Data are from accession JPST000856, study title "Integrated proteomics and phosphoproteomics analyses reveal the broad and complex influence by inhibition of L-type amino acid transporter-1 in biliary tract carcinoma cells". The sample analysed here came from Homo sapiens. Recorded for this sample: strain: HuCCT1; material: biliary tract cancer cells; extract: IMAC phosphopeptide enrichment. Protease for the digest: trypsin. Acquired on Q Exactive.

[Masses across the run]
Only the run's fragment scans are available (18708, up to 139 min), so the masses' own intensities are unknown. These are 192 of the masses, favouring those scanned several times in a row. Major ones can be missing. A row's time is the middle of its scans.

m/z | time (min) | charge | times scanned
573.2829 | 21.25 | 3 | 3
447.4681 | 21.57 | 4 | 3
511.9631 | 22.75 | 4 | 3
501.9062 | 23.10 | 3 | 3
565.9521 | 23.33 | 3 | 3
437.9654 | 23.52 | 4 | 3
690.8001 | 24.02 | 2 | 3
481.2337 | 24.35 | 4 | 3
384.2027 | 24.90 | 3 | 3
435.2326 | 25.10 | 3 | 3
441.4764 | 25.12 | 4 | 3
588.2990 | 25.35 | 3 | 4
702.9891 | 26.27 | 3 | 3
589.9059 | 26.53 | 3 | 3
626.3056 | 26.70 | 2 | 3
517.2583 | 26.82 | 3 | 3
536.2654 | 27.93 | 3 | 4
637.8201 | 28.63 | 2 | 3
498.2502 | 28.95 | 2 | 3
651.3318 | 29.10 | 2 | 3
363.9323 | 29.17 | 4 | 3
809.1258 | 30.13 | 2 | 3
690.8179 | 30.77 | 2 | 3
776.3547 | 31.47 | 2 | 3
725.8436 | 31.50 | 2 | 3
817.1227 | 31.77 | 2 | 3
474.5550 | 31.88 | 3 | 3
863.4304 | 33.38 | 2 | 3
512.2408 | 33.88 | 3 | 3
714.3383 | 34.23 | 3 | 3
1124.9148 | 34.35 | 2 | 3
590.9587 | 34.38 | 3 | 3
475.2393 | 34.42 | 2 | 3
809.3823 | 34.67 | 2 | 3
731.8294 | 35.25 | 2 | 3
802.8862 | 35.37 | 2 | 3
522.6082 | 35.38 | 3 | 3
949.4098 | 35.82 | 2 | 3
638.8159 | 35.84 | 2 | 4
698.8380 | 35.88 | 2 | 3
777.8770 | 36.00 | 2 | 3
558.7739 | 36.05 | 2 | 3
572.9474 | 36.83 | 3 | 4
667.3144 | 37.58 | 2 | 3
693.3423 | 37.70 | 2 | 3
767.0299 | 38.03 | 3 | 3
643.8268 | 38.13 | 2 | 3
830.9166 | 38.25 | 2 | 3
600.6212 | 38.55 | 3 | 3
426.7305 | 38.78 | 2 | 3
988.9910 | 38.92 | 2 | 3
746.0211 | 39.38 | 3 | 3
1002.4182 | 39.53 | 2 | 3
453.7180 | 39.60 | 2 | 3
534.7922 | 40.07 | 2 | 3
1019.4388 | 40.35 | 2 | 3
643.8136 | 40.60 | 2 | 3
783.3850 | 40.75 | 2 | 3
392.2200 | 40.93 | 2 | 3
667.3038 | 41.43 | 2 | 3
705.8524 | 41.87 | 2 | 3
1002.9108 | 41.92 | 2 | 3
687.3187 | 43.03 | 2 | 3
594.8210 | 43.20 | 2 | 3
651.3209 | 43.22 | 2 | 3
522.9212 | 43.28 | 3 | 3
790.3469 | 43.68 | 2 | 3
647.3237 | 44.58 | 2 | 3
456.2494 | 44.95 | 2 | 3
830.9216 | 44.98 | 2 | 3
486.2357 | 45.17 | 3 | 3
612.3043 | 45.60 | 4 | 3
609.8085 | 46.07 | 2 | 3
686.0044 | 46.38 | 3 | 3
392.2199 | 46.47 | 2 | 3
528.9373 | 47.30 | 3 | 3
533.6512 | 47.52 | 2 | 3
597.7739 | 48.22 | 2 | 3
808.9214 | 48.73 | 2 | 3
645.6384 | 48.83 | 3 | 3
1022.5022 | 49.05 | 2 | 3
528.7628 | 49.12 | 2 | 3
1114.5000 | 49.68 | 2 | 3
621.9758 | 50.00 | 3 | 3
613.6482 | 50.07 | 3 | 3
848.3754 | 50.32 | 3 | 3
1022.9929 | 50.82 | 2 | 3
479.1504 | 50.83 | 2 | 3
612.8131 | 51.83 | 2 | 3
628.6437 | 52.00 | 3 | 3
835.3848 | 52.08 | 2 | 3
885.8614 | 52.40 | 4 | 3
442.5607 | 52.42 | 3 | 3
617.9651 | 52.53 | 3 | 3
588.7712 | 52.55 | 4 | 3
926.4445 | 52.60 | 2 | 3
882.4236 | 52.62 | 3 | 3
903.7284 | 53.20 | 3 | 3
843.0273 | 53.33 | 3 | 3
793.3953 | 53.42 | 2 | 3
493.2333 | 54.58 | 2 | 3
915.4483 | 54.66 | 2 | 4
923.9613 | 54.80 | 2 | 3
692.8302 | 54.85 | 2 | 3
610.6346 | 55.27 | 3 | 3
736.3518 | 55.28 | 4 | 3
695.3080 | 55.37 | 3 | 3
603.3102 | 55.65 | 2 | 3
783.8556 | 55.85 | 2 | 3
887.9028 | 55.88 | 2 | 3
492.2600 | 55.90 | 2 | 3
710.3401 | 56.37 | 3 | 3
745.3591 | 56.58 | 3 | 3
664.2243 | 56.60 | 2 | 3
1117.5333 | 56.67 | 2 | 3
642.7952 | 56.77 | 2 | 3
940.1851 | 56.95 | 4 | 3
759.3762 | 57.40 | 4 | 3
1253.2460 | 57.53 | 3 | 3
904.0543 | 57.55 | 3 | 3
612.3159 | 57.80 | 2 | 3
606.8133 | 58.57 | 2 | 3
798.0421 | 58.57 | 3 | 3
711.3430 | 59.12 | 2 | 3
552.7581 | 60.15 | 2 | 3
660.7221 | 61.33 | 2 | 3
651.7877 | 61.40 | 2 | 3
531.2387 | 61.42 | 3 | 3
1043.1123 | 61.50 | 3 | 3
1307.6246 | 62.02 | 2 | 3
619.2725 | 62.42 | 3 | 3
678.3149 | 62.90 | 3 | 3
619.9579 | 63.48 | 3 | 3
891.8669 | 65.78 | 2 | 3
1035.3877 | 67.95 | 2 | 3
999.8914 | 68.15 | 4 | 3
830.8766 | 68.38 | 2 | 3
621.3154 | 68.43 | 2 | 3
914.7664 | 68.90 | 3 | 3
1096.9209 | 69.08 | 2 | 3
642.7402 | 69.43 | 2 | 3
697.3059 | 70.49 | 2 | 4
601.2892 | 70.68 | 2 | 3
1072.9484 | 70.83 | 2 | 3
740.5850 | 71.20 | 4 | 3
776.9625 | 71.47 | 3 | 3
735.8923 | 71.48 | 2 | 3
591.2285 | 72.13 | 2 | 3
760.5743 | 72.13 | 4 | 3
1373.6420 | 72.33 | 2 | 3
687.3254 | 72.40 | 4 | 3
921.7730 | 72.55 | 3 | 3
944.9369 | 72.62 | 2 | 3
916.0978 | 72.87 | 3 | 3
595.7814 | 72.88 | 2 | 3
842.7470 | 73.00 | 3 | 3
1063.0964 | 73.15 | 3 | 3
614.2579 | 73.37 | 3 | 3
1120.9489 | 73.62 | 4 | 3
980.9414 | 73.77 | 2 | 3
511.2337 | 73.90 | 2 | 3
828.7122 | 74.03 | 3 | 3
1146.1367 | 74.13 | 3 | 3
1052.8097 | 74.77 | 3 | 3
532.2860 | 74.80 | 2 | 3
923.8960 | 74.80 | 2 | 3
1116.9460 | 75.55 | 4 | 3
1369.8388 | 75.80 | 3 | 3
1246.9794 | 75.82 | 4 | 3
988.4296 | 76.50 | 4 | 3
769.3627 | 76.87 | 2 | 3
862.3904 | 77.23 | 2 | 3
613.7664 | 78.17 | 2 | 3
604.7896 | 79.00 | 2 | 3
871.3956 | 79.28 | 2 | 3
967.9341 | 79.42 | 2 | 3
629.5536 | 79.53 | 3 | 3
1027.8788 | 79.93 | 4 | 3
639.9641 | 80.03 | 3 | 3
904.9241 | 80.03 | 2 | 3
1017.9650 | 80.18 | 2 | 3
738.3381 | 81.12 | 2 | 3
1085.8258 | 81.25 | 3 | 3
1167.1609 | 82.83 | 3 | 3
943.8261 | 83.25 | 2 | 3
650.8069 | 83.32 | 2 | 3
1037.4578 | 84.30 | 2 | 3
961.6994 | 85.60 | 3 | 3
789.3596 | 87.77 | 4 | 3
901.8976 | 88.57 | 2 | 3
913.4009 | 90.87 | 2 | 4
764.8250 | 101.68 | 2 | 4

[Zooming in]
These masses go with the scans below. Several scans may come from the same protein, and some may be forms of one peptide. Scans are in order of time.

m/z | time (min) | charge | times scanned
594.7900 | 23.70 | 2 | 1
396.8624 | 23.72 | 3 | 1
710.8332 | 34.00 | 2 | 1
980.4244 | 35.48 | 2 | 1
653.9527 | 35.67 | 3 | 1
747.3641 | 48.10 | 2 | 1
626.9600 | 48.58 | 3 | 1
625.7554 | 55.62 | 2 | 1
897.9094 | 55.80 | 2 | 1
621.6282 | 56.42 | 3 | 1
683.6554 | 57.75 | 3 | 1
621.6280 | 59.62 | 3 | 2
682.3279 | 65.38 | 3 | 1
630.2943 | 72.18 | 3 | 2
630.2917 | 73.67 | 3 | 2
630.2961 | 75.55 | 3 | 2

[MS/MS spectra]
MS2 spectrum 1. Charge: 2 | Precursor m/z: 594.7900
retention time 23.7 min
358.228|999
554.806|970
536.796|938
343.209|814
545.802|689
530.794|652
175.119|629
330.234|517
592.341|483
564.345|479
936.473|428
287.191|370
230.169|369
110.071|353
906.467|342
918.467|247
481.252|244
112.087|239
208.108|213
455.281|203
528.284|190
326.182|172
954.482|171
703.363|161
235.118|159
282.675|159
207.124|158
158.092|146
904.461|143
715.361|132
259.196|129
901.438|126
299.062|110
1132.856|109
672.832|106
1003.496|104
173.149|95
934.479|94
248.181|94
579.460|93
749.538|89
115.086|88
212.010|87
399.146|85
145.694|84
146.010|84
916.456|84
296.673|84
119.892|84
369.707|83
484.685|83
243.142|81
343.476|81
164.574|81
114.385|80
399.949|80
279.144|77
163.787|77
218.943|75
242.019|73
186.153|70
Candidate: (+229.16)-GAPHSS(+79.97)PAR (90%) / (+229.16)-GAPHS(+79.97)SPAR (10%)
Protein: Mitotic interactor and substrate of PLK1 (MISP, Q8IVT2)
Interpreted peaks for the first candidate:
* 110.071 = immonium H
* 112.087 = immonium R-NH3
* 158.092 = y1-NH3
* 175.119 = y1
* 230.169 = intact tag
* 259.196 = a1
* 287.191 = b1
* 296.673 = b4^2
* 326.182 = y3-NH3
* 330.234 = a2
* 343.209 = y3
* 358.228 = b2
* 455.281 = b3
* 545.802 = p-H3PO4^2
* 564.345 = a4
* 592.341 = b4

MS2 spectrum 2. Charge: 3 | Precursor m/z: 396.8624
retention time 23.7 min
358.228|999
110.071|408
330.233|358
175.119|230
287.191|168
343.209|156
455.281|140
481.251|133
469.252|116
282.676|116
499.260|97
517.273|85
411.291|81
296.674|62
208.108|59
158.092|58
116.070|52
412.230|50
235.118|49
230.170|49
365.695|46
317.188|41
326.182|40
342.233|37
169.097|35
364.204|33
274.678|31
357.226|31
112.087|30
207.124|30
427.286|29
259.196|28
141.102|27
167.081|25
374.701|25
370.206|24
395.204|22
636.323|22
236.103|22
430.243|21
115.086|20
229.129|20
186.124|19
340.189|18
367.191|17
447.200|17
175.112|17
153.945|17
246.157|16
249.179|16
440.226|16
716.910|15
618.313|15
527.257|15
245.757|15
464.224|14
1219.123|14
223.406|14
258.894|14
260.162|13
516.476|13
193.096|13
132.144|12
Same neutral mass as scan 1, at another charge and at about the same time. The peaks in common include scan 1's b1, b2, b3, b4^2, y1 and y3.
Candidate: (+229.16)-GAPHSS(+79.97)PAR (80%) / (+229.16)-GAPHS(+79.97)SPAR (20%)
Protein: Mitotic interactor and substrate of PLK1 (MISP, Q8IVT2)
Interpreted peaks for the first candidate:
* 110.071 = immonium H
* 112.087 = immonium R-NH3
* 141.102 = internal-AP-CO
* 158.092 = y1-NH3
* 169.097 = internal-AP
* 175.119 = y1
* 207.124 = internal-PH-CO
* 229.129 = y2-NH3
* 230.170 = intact tag
* 235.118 = internal-PH
* 246.157 = y2
* 259.196 = a1
* 287.191 = b1
* 296.674 = b4^2
* 326.182 = y3-NH3
* 330.233 = a2
* 340.189 = b5^2
* 343.209 = y3
* 358.228 = b2
* 364.204 = p-H3PO4^3
* 367.191 = y7-H3PO4^2
* 374.701 = b6-H3PO4^2
* 412.230 = y4-H3PO4
* 427.286 = a3
* 455.281 = b3
* 499.260 = y5-H3PO4
* 636.323 = y6-H3PO4

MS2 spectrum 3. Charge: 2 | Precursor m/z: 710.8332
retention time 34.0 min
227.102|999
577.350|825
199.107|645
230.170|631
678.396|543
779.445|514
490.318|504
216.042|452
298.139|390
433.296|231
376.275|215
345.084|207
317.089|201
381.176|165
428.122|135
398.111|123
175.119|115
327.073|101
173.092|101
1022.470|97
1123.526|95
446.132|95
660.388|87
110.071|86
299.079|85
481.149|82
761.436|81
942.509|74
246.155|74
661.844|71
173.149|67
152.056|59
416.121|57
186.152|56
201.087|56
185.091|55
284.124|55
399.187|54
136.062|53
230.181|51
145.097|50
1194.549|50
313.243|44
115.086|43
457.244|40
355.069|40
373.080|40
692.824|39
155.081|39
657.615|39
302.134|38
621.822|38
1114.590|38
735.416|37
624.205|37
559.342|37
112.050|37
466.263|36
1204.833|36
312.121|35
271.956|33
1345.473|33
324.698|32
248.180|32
Candidate: no peptide assigned

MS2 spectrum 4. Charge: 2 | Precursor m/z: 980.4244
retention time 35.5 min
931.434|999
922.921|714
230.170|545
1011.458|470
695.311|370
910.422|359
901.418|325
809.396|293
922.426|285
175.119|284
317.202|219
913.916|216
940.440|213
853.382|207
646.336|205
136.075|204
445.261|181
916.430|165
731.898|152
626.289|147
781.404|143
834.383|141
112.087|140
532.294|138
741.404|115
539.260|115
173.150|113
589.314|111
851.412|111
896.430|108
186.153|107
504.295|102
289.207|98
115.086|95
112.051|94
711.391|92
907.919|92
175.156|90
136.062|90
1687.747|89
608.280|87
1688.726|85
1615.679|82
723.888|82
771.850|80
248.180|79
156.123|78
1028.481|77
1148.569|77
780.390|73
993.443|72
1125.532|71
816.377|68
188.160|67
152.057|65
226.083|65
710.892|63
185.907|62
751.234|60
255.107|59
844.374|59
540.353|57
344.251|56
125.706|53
Candidate: (+229.16)-SQSGGYSDRS(+79.97)SGGSYR (85%) / (+229.16)-SQSGGYSDRSS(+79.97)GGSYR (15%)
Protein: Cold-inducible RNA-binding protein (CIRBP, Q14011)
Interpreted peaks for the first candidate:
* 112.087 = immonium R-NH3
* 136.075 = immonium Y
* 175.119 = y1
* 230.170 = intact tag
* 289.207 = a1
* 317.202 = b1
* 445.261 = b2
* 504.295 = a3
* 532.294 = b3
* 539.260 = y5
* 589.314 = b4
* 608.280 = y6-H2O
* 626.289 = y6
* 646.336 = b5
* 695.311 = y7-H3PO4
* 781.404 = a6
* 809.396 = b6
* 844.374 = b15-H3PO4^2
* 851.412 = y8-H3PO4
* 896.430 = b7
* 931.434 = p-H3PO4^2
* 993.443 = b8-H2O
* 1011.458 = b8
* 1687.747 = b15-H3PO4

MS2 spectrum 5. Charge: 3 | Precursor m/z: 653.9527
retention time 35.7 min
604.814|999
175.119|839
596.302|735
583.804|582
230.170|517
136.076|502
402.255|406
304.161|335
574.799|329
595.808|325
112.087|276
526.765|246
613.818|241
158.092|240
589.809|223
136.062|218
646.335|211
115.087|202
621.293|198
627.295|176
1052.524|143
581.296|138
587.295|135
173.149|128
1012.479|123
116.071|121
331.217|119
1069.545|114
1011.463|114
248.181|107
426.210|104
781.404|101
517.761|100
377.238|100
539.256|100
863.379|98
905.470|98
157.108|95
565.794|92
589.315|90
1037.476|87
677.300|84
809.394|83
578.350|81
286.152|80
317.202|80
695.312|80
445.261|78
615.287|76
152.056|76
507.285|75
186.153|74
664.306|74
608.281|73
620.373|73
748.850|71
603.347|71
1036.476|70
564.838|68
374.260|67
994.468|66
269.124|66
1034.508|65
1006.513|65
The same neutral mass as scan 4, in a different charge state and at about the same time. A modification may sit on another residue here, which would move the fragments between the two sites. The peaks in common include scan 4's b1, b2, b4, b5, b6, b8, y1 and y5.
Candidate: (+229.16)-SQSGGYSDRSS(+79.97)GGSYR (75%) / (+229.16)-SQSGGYSDRS(+79.97)SGGSYR (20%)
Protein: Cold-inducible RNA-binding protein (CIRBP, Q14011)
Interpreted peaks for the first candidate:
* 112.087 = immonium R-NH3
* 136.076 = immonium Y
* 157.108 = y1-H2O
* 158.092 = y1-NH3
* 175.119 = y1
* 230.170 = intact tag
* 317.202 = b1
* 426.210 = y8-H3PO4^2
* 445.261 = b2
* 539.256 = y5
* 589.315 = b4
* 608.281 = y6-H3PO4
* 621.293 = p-H3PO4^3
* 646.335 = b5
* 695.312 = y7-H3PO4
* 781.404 = a6
* 809.394 = b6
* 1011.463 = b8

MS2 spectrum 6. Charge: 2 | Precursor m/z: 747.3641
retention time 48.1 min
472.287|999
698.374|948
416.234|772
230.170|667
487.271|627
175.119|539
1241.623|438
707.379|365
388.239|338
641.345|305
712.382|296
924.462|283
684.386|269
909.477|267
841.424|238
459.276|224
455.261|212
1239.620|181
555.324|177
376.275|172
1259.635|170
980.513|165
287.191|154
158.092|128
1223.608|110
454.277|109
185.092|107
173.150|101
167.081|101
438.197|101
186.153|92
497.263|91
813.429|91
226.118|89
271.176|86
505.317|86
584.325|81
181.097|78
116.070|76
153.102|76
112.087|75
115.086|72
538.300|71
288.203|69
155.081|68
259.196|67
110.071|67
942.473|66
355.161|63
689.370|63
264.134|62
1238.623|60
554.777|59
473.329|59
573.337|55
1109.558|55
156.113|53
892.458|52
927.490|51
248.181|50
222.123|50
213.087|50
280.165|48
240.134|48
Candidate: (+229.16)-GEAPGAET(+79.97)PSLR (98%)
Protein: Transmembrane and ubiquitin-like domain-containing protein 1 (TMUB1, Q9BVT8)
Interpreted peaks:
* 112.087 = immonium R-NH3
* 155.081 = internal-PG
* 158.092 = y1-NH3
* 167.081 = internal-PS-H2O
* 175.119 = y1
* 185.092 = internal-PS
* 226.118 = internal-APG
* 230.170 = intact tag
* 259.196 = a1
* 271.176 = y2-NH3
* 287.191 = b1
* 288.203 = y2
* 355.161 = internal-EAPG
* 388.239 = a2
* 416.234 = b2
* 454.277 = y4-H2O
* 455.261 = y4-NH3
* 459.276 = a3
* 472.287 = y4
* 487.271 = b3
* 555.324 = y5-H3PO4
* 584.325 = b4
* 641.345 = b5
* 684.386 = a6
* 698.374 = p-H3PO4^2
* 712.382 = b6
* 813.429 = a7
* 841.424 = b7
* 909.477 = y9-H3PO4
* 924.462 = b8-H3PO4
* 980.513 = y10-H3PO4
* 1109.558 = y11-H3PO4

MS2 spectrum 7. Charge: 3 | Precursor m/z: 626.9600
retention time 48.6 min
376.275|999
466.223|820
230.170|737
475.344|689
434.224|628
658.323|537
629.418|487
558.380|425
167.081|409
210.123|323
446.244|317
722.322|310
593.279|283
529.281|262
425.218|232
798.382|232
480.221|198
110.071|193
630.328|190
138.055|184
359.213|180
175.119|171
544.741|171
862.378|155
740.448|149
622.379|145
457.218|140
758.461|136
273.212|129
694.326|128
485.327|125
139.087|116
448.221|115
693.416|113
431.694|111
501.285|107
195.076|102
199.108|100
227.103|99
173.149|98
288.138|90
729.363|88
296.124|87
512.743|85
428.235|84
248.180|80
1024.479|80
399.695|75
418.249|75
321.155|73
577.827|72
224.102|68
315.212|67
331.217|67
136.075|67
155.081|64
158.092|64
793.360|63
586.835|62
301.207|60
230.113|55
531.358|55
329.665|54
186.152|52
Candidate: (+229.16)-ESM(+15.99)EAS(+79.97)PEAM(+15.99)VK(+229.16) (99%)
Protein: MAP7 domain-containing protein 3 (MAP7D3, Q8IWC1)
Interpreted peaks:
* 230.170 = intact tag
* 331.217 = a1
* 359.213 = b1
* 376.275 = y1
* 418.249 = a2
* 428.235 = b2-H2O
* 446.244 = b2
* 475.344 = y2
* 529.281 = b3-CH4SO
* 558.380 = y3-CH4SO
* 593.279 = b3
* 622.379 = y3
* 629.418 = y4-CH4SO
* 658.323 = b4-CH4SO
* 693.416 = y4
* 694.326 = a4
* 722.322 = b4
* 729.363 = b5-CH4SO
* 758.461 = y5-CH4SO
* 793.360 = b5
* 862.378 = b6-H3PO4

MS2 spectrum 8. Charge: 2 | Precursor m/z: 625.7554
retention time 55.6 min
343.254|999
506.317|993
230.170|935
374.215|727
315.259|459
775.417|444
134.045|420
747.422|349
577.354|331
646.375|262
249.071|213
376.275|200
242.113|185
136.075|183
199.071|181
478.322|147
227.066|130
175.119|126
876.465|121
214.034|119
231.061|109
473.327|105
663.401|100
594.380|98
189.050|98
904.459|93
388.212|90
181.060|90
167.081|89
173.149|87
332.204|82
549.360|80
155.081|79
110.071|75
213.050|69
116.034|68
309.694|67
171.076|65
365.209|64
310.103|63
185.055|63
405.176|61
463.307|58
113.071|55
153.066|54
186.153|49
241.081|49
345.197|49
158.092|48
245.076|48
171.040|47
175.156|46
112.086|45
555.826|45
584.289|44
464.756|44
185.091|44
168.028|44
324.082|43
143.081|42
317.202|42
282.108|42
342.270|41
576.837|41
Candidate: (+229.16)-IYAS(+79.97)EEDD (99%)
Protein: Mitotic interactor and substrate of PLK1 (MISP, Q8IVT2)
Interpreted peaks:
* 116.034 = y1-H2O
* 134.045 = y1
* 136.075 = immonium Y
* 227.066 = internal-ED-H2O
* 230.170 = intact tag
* 231.061 = y2-H2O
* 245.076 = internal-ED
* 249.071 = y2
* 315.259 = a1
* 343.254 = b1
* 478.322 = a2
* 506.317 = b2
* 549.360 = a3
* 577.354 = b3
* 646.375 = b4-H3PO4
* 775.417 = b5-H3PO4
* 904.459 = b6-H3PO4

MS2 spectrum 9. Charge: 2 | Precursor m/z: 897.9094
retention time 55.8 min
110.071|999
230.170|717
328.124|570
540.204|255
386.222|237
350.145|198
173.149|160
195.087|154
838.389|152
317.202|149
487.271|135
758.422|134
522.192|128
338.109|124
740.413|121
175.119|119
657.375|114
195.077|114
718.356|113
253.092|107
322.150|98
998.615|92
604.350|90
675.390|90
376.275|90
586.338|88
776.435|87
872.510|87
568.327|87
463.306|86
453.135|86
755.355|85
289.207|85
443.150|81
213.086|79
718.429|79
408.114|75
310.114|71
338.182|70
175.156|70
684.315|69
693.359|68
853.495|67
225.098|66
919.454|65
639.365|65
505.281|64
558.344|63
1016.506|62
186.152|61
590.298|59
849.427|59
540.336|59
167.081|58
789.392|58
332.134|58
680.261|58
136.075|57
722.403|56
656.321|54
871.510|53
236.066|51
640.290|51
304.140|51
Candidate: (+229.16)-SSTVATLQGT(+79.97)PDHGD (85%) / (+229.16)-SS(+79.97)TVATLQGTPDHGD (10%)
Protein: Mitotic interactor and substrate of PLK1 (MISP, Q8IVT2)
Interpreted peaks for the first candidate:
* 110.071 = immonium H
* 195.087 = internal-HG
* 213.086 = internal-PD
* 225.098 = internal-DH-CO
* 230.170 = intact tag
* 253.092 = internal-DH
* 289.207 = a1
* 310.114 = y3-H2O
* 317.202 = b1
* 328.124 = y3
* 350.145 = internal-PDH
* 386.222 = b2-H2O
* 443.150 = y4
* 487.271 = b3-H2O
* 505.281 = b3
* 522.192 = y5-H2O
* 540.204 = y5
* 586.338 = b4-H2O
* 604.350 = b4
* 657.375 = b5-H2O
* 675.390 = b5
* 680.261 = y7-H3PO4
* 758.422 = b6-H2O
* 776.435 = b6
* 871.510 = b7-H2O

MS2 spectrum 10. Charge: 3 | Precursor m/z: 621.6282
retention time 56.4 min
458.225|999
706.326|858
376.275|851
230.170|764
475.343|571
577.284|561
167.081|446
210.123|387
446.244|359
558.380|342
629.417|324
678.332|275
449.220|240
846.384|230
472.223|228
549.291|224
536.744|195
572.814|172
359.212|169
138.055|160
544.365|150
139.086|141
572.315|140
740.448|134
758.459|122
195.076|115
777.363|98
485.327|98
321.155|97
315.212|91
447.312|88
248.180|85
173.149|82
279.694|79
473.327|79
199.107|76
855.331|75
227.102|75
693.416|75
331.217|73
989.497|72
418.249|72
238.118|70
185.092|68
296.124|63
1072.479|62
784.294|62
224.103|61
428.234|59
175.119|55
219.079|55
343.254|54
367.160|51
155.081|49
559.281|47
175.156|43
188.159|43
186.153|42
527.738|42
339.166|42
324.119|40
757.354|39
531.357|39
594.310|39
Relative to scan 7, this peptide measures about 16.00 Da lighter. Recurring here: that scan's b1, b2, y1, y2 and y4. Moved by the same mass: scan 7's b3 to 577.284, b4 to 706.326, b5 to 777.363.
Candidate: (+229.16)-ESMEAS(+79.97)PEAM(+15.99)VK(+229.16) (99%)
Protein: MAP7 domain-containing protein 3 (MAP7D3, Q8IWC1)
Interpreted peaks:
* 230.170 = intact tag
* 331.217 = a1
* 359.212 = b1
* 376.275 = y1
* 418.249 = a2
* 428.234 = b2-H2O
* 446.244 = b2
* 475.343 = y2
* 549.291 = a3
* 558.380 = y3-CH4SO
* 577.284 = b3
* 629.417 = y4-CH4SO
* 678.332 = a4
* 693.416 = y4
* 706.326 = b4
* 758.459 = y5-CH4SO
* 777.363 = b5
* 846.384 = b6-H3PO4
* 1072.479 = b8-H3PO4

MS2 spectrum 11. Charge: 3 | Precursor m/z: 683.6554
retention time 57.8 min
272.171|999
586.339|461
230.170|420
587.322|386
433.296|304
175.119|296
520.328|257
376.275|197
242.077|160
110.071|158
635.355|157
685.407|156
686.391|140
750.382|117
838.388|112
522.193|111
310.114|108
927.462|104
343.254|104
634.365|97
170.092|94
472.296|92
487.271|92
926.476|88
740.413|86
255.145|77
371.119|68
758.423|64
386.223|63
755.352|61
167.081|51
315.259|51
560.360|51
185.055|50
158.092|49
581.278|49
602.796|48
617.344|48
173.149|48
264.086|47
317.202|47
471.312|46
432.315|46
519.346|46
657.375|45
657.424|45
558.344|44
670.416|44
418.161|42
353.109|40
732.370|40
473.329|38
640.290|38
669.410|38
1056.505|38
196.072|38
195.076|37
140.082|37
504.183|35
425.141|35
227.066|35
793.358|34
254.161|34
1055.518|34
Candidate: (+229.16)-SS(+79.97)TVATLQGTPDHGDPR selected as M+1 (55%) / (+229.16)-SST(+79.97)VATLQGTPDHGDPR selected as M+1 (25%)
Protein: Mitotic interactor and substrate of PLK1 (MISP, Q8IVT2), if the peptide is right
Interpreted peaks for the first candidate:
* 110.071 = immonium H
* 158.092 = y1-NH3
* 175.119 = y1
* 230.170 = intact tag
* 254.161 = y2-H2O
* 255.145 = y2-NH3
* 272.171 = y2
* 310.114 = internal-DHG
* 317.202 = b1
* 386.223 = b2-H3PO4
* 425.141 = internal-DHGD
* 487.271 = b3-H3PO4
* 522.193 = internal-PDHGD
* 581.278 = y5
* 586.339 = b4-H3PO4
* 657.375 = b5-H3PO4
* 732.370 = y14^2
* 755.352 = b5
* 758.423 = b6-H3PO4
* 793.358 = y7
* 838.388 = b6-H2O

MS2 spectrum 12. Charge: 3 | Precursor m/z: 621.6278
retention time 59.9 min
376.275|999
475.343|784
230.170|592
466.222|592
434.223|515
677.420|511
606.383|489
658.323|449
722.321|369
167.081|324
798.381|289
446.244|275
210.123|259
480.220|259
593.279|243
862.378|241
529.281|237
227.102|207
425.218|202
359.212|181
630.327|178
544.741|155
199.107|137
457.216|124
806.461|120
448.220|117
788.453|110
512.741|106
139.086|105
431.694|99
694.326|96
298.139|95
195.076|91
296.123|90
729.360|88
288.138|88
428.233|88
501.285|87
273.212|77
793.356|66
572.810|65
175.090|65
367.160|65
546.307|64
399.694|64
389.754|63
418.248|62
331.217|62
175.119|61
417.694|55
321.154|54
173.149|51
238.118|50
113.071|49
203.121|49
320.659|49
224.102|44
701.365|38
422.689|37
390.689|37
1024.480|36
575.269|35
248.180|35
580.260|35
Same precursor as scan 10, but 3 min later. A modification may sit on another residue here, which would move the fragments between the two sites. The peaks in common include that scan's b1, b2, y1 and y2.
Candidate: (+229.16)-ESM(+15.99)EAS(+79.97)PEAMVK(+229.16) (99%)
Protein: MAP7 domain-containing protein 3 (MAP7D3, Q8IWC1)
Interpreted peaks:
* 199.107 = internal-PE-CO
* 227.102 = internal-PE
* 230.170 = intact tag
* 298.139 = internal-PEA
* 331.217 = a1
* 359.212 = b1
* 376.275 = y1
* 418.248 = a2
* 428.233 = b2-H2O
* 446.244 = b2
* 475.343 = y2
* 529.281 = b3-CH4SO
* 575.269 = b3-H2O
* 593.279 = b3
* 606.383 = y3
* 658.323 = b4-CH4SO
* 677.420 = y4
* 694.326 = a4
* 722.321 = b4
* 729.360 = b5-CH4SO
* 788.453 = y5-H2O
* 793.356 = b5
* 806.461 = y5
* 862.378 = b6-H3PO4

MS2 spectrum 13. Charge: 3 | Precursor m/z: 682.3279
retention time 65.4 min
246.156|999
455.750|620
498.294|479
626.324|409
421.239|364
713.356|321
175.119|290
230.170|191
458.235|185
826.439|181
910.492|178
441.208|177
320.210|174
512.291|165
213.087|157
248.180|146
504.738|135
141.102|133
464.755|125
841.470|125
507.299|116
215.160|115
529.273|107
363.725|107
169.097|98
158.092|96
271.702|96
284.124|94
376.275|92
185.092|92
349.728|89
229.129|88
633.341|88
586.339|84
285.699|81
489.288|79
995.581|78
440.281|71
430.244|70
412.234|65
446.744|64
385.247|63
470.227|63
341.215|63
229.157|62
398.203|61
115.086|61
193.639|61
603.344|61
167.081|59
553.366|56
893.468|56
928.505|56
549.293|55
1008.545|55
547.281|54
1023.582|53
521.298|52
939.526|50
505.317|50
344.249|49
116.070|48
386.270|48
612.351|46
Candidate: (+229.16)-RALS(+79.97)SDS(+79.97)ILSPAPDAR (90%) / (+229.16)-RALSS(+79.97)DS(+79.97)ILSPAPDAR (5%)
Protein: Mitotic interactor and substrate of PLK1 (MISP, Q8IVT2)
Interpreted peaks for the first candidate:
* 141.102 = internal-PA-CO
* 158.092 = y1-NH3
* 167.081 = internal-SP-H2O
* 169.097 = internal-PA
* 175.119 = y1
* 185.092 = internal-SP
* 193.639 = b1^2
* 213.087 = internal-PD
* 229.129 = y2-NH3
* 229.157 = b2^2
* 230.170 = intact tag
* 246.156 = y2
* 284.124 = internal-APD
* 285.699 = b3^2
* 320.210 = b4-H3PO4^2
* 363.725 = b5-H3PO4^2
* 386.270 = b1
* 421.239 = b6-H3PO4^2
* 440.281 = b2-NH3
* 441.208 = y4-NH3
* 458.235 = y4
* 470.227 = b6^2
* 504.738 = b7-H3PO4^2
* 529.273 = y5
* 553.366 = b3-NH3
* 626.324 = y6
* 713.356 = y7
* 826.439 = y8
* 841.470 = b6-H3PO4
* 939.526 = y9
* 1008.545 = y10-H3PO4

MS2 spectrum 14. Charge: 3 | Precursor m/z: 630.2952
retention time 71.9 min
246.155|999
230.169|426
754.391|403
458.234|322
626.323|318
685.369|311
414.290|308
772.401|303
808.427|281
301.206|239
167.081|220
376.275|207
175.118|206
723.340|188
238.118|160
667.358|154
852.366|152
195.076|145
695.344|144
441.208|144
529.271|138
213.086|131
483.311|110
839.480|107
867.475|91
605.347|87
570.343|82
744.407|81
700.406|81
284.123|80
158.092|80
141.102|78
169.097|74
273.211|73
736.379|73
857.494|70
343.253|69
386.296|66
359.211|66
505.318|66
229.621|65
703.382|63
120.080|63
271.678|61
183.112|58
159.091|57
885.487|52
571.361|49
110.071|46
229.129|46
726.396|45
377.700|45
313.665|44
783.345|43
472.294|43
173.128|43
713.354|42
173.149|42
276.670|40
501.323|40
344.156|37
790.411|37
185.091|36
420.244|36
Against scan 13, this peptide measures about 156.10 Da lighter. Shared peaks include that scan's y1, y2, y4, y5 and y6.
Candidate: (+229.16)-ALSS(+79.97)DSILS(+79.97)PAPDAR (75%) / (+229.16)-ALS(+79.97)SDSILS(+79.97)PAPDAR (15%) / (+229.16)-ALSSDS(+79.97)ILS(+79.97)PAPDAR (10%)
Protein: Mitotic interactor and substrate of PLK1 (MISP, Q8IVT2)
Interpreted peaks for the first candidate:
* 141.102 = internal-PA-CO
* 158.092 = y1-NH3
* 169.097 = internal-PA
* 175.118 = y1
* 185.091 = internal-PD-CO
* 213.086 = internal-PD
* 229.129 = y2-NH3
* 229.621 = y4^2
* 230.169 = intact tag
* 246.155 = y2
* 273.211 = a1
* 284.123 = internal-APD
* 301.206 = b1
* 313.665 = y6^2
* 344.156 = y3-NH3
* 386.296 = a2
* 414.290 = b2
* 441.208 = y4-NH3
* 458.234 = y4
* 483.311 = b3-H2O
* 501.323 = b3
* 529.271 = y5
* 570.343 = b4-H3PO4
* 626.323 = y6
* 685.369 = b5-H3PO4
* 695.344 = y7-H3PO4
* 772.401 = b6-H3PO4
* 783.345 = b5
* 808.427 = y8-H3PO4
* 852.366 = b6-H2O
* 885.487 = b7-H3PO4

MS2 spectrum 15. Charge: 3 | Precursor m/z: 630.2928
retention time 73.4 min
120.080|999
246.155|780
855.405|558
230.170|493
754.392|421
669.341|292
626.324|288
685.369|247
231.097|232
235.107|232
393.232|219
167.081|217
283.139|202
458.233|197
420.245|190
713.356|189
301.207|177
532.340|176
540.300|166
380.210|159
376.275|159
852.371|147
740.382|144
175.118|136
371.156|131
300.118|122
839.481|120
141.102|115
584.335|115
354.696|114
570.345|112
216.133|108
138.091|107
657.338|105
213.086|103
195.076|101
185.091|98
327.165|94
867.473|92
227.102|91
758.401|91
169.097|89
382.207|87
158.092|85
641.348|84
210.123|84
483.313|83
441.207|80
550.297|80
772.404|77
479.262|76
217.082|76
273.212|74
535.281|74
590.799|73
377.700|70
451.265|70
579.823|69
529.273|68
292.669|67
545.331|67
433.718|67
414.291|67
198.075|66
Against scan 13, the neutral mass is about 156.11 Da lighter. The peaks in common include scan 13's y1, y2, y4, y5, y6 and y7.
Candidate: (+229.16)-ALS(+79.97)SDS(+79.97)ILSPAPDAR (50%) / (+229.16)-ALSS(+79.97)DS(+79.97)ILSPAPDAR (20%) / (+229.16)-ALS(+79.97)SDSILS(+79.97)PAPDAR (15%) / (+229.16)-ALSS(+79.97)DSILS(+79.97)PAPDAR (10%)
Protein: Mitotic interactor and substrate of PLK1 (MISP, Q8IVT2)
Interpreted peaks for the first candidate:
* 158.092 = y1-NH3
* 175.118 = y1
* 230.170 = intact tag
* 246.155 = y2
* 273.212 = a1
* 301.207 = b1
* 414.291 = b2
* 441.207 = y4-NH3
* 458.233 = y4
* 483.313 = b3-H3PO4
* 529.273 = y5
* 570.345 = b4-H3PO4
* 626.324 = y6
* 685.369 = b5-H3PO4
* 713.356 = y7
* 852.371 = b6-H3PO4

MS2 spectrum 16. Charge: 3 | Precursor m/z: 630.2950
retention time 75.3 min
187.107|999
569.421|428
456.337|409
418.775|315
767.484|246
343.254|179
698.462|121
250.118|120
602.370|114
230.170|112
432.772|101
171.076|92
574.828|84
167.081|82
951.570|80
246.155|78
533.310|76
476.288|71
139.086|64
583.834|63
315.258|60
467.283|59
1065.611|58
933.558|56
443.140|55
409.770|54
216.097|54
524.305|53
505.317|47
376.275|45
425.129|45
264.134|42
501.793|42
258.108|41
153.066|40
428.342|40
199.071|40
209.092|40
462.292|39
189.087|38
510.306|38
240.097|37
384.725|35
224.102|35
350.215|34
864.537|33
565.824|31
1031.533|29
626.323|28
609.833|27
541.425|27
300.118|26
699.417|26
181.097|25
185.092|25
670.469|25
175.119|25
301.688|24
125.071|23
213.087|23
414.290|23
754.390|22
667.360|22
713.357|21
Candidate: (+229.16)-ALS(+79.97)SDS(+79.97)ILSPAPDAR (25%) / (+229.16)-ALSS(+79.97)DS(+79.97)ILSPAPDAR (25%) / (+229.16)-ALSSDS(+79.97)ILS(+79.97)PAPDAR (15%) / (+229.16)-ALS(+79.97)S(+79.97)DSILSPAPDAR (10%)
Protein: Mitotic interactor and substrate of PLK1 (MISP, Q8IVT2), if the peptide is right
Interpreted peaks for the first candidate:
* 175.119 = y1
* 181.097 = y3^2
* 230.170 = intact tag
* 246.155 = y2
* 414.290 = b2
* 626.323 = y6
* 713.357 = y7

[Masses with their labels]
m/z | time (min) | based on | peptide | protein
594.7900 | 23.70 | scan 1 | (+229.16)-GAPHSS(+79.97)PAR (site uncertain) | MISP
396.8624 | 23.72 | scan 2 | (+229.16)-GAPHSS(+79.97)PAR (site uncertain) | MISP
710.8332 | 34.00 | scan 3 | unknown | -
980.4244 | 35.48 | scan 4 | (+229.16)-SQSGGYSDRS(+79.97)SGGSYR (site uncertain) | CIRBP
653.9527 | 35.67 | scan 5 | (+229.16)-SQSGGYSDRSS(+79.97)GGSYR (site uncertain) | CIRBP
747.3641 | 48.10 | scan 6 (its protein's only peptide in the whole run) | (+229.16)-GEAPGAET(+79.97)PSLR | TMUB1 (rests on one peptide)
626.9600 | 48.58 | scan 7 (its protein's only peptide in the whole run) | (+229.16)-ESM(+15.99)EAS(+79.97)PEAM(+15.99)VK(+229.16) | MAP7D3 (rests on one peptide)
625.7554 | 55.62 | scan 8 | (+229.16)-IYAS(+79.97)EEDD | MISP
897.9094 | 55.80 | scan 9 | (+229.16)-SSTVATLQGT(+79.97)PDHGD (site uncertain) | MISP
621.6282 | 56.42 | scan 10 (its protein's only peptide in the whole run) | (+229.16)-ESMEAS(+79.97)PEAM(+15.99)VK(+229.16) | MAP7D3 (rests on one peptide)
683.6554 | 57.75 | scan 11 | (+229.16)-SS(+79.97)TVATLQGTPDHGDPR selected as M+1 (uncertain) | MISP, if the peptide is right
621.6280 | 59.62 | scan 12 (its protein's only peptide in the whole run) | (+229.16)-ESM(+15.99)EAS(+79.97)PEAMVK(+229.16) | MAP7D3 (rests on one peptide)
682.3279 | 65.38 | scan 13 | (+229.16)-RALS(+79.97)SDS(+79.97)ILSPAPDAR (site uncertain) | MISP
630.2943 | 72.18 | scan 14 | (+229.16)-ALSS(+79.97)DSILS(+79.97)PAPDAR (site uncertain) | MISP
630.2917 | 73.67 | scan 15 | (+229.16)-ALS(+79.97)SDS(+79.97)ILSPAPDAR (site uncertain) | MISP
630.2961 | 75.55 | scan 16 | (+229.16)-ALS(+79.97)SDS(+79.97)ILSPAPDAR (only a guess) | MISP, if the peptide is right

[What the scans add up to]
- Scans 1, 2, 8, 9, 13, 14 and 15: 5 peptides of Mitotic interactor and substrate of PLK1 (MISP, Q8IVT2). These scans cover residues 155-169, 209-217, 391-406 and 672-679 of its 679 residues. Scans 11 and 16 may belong here too.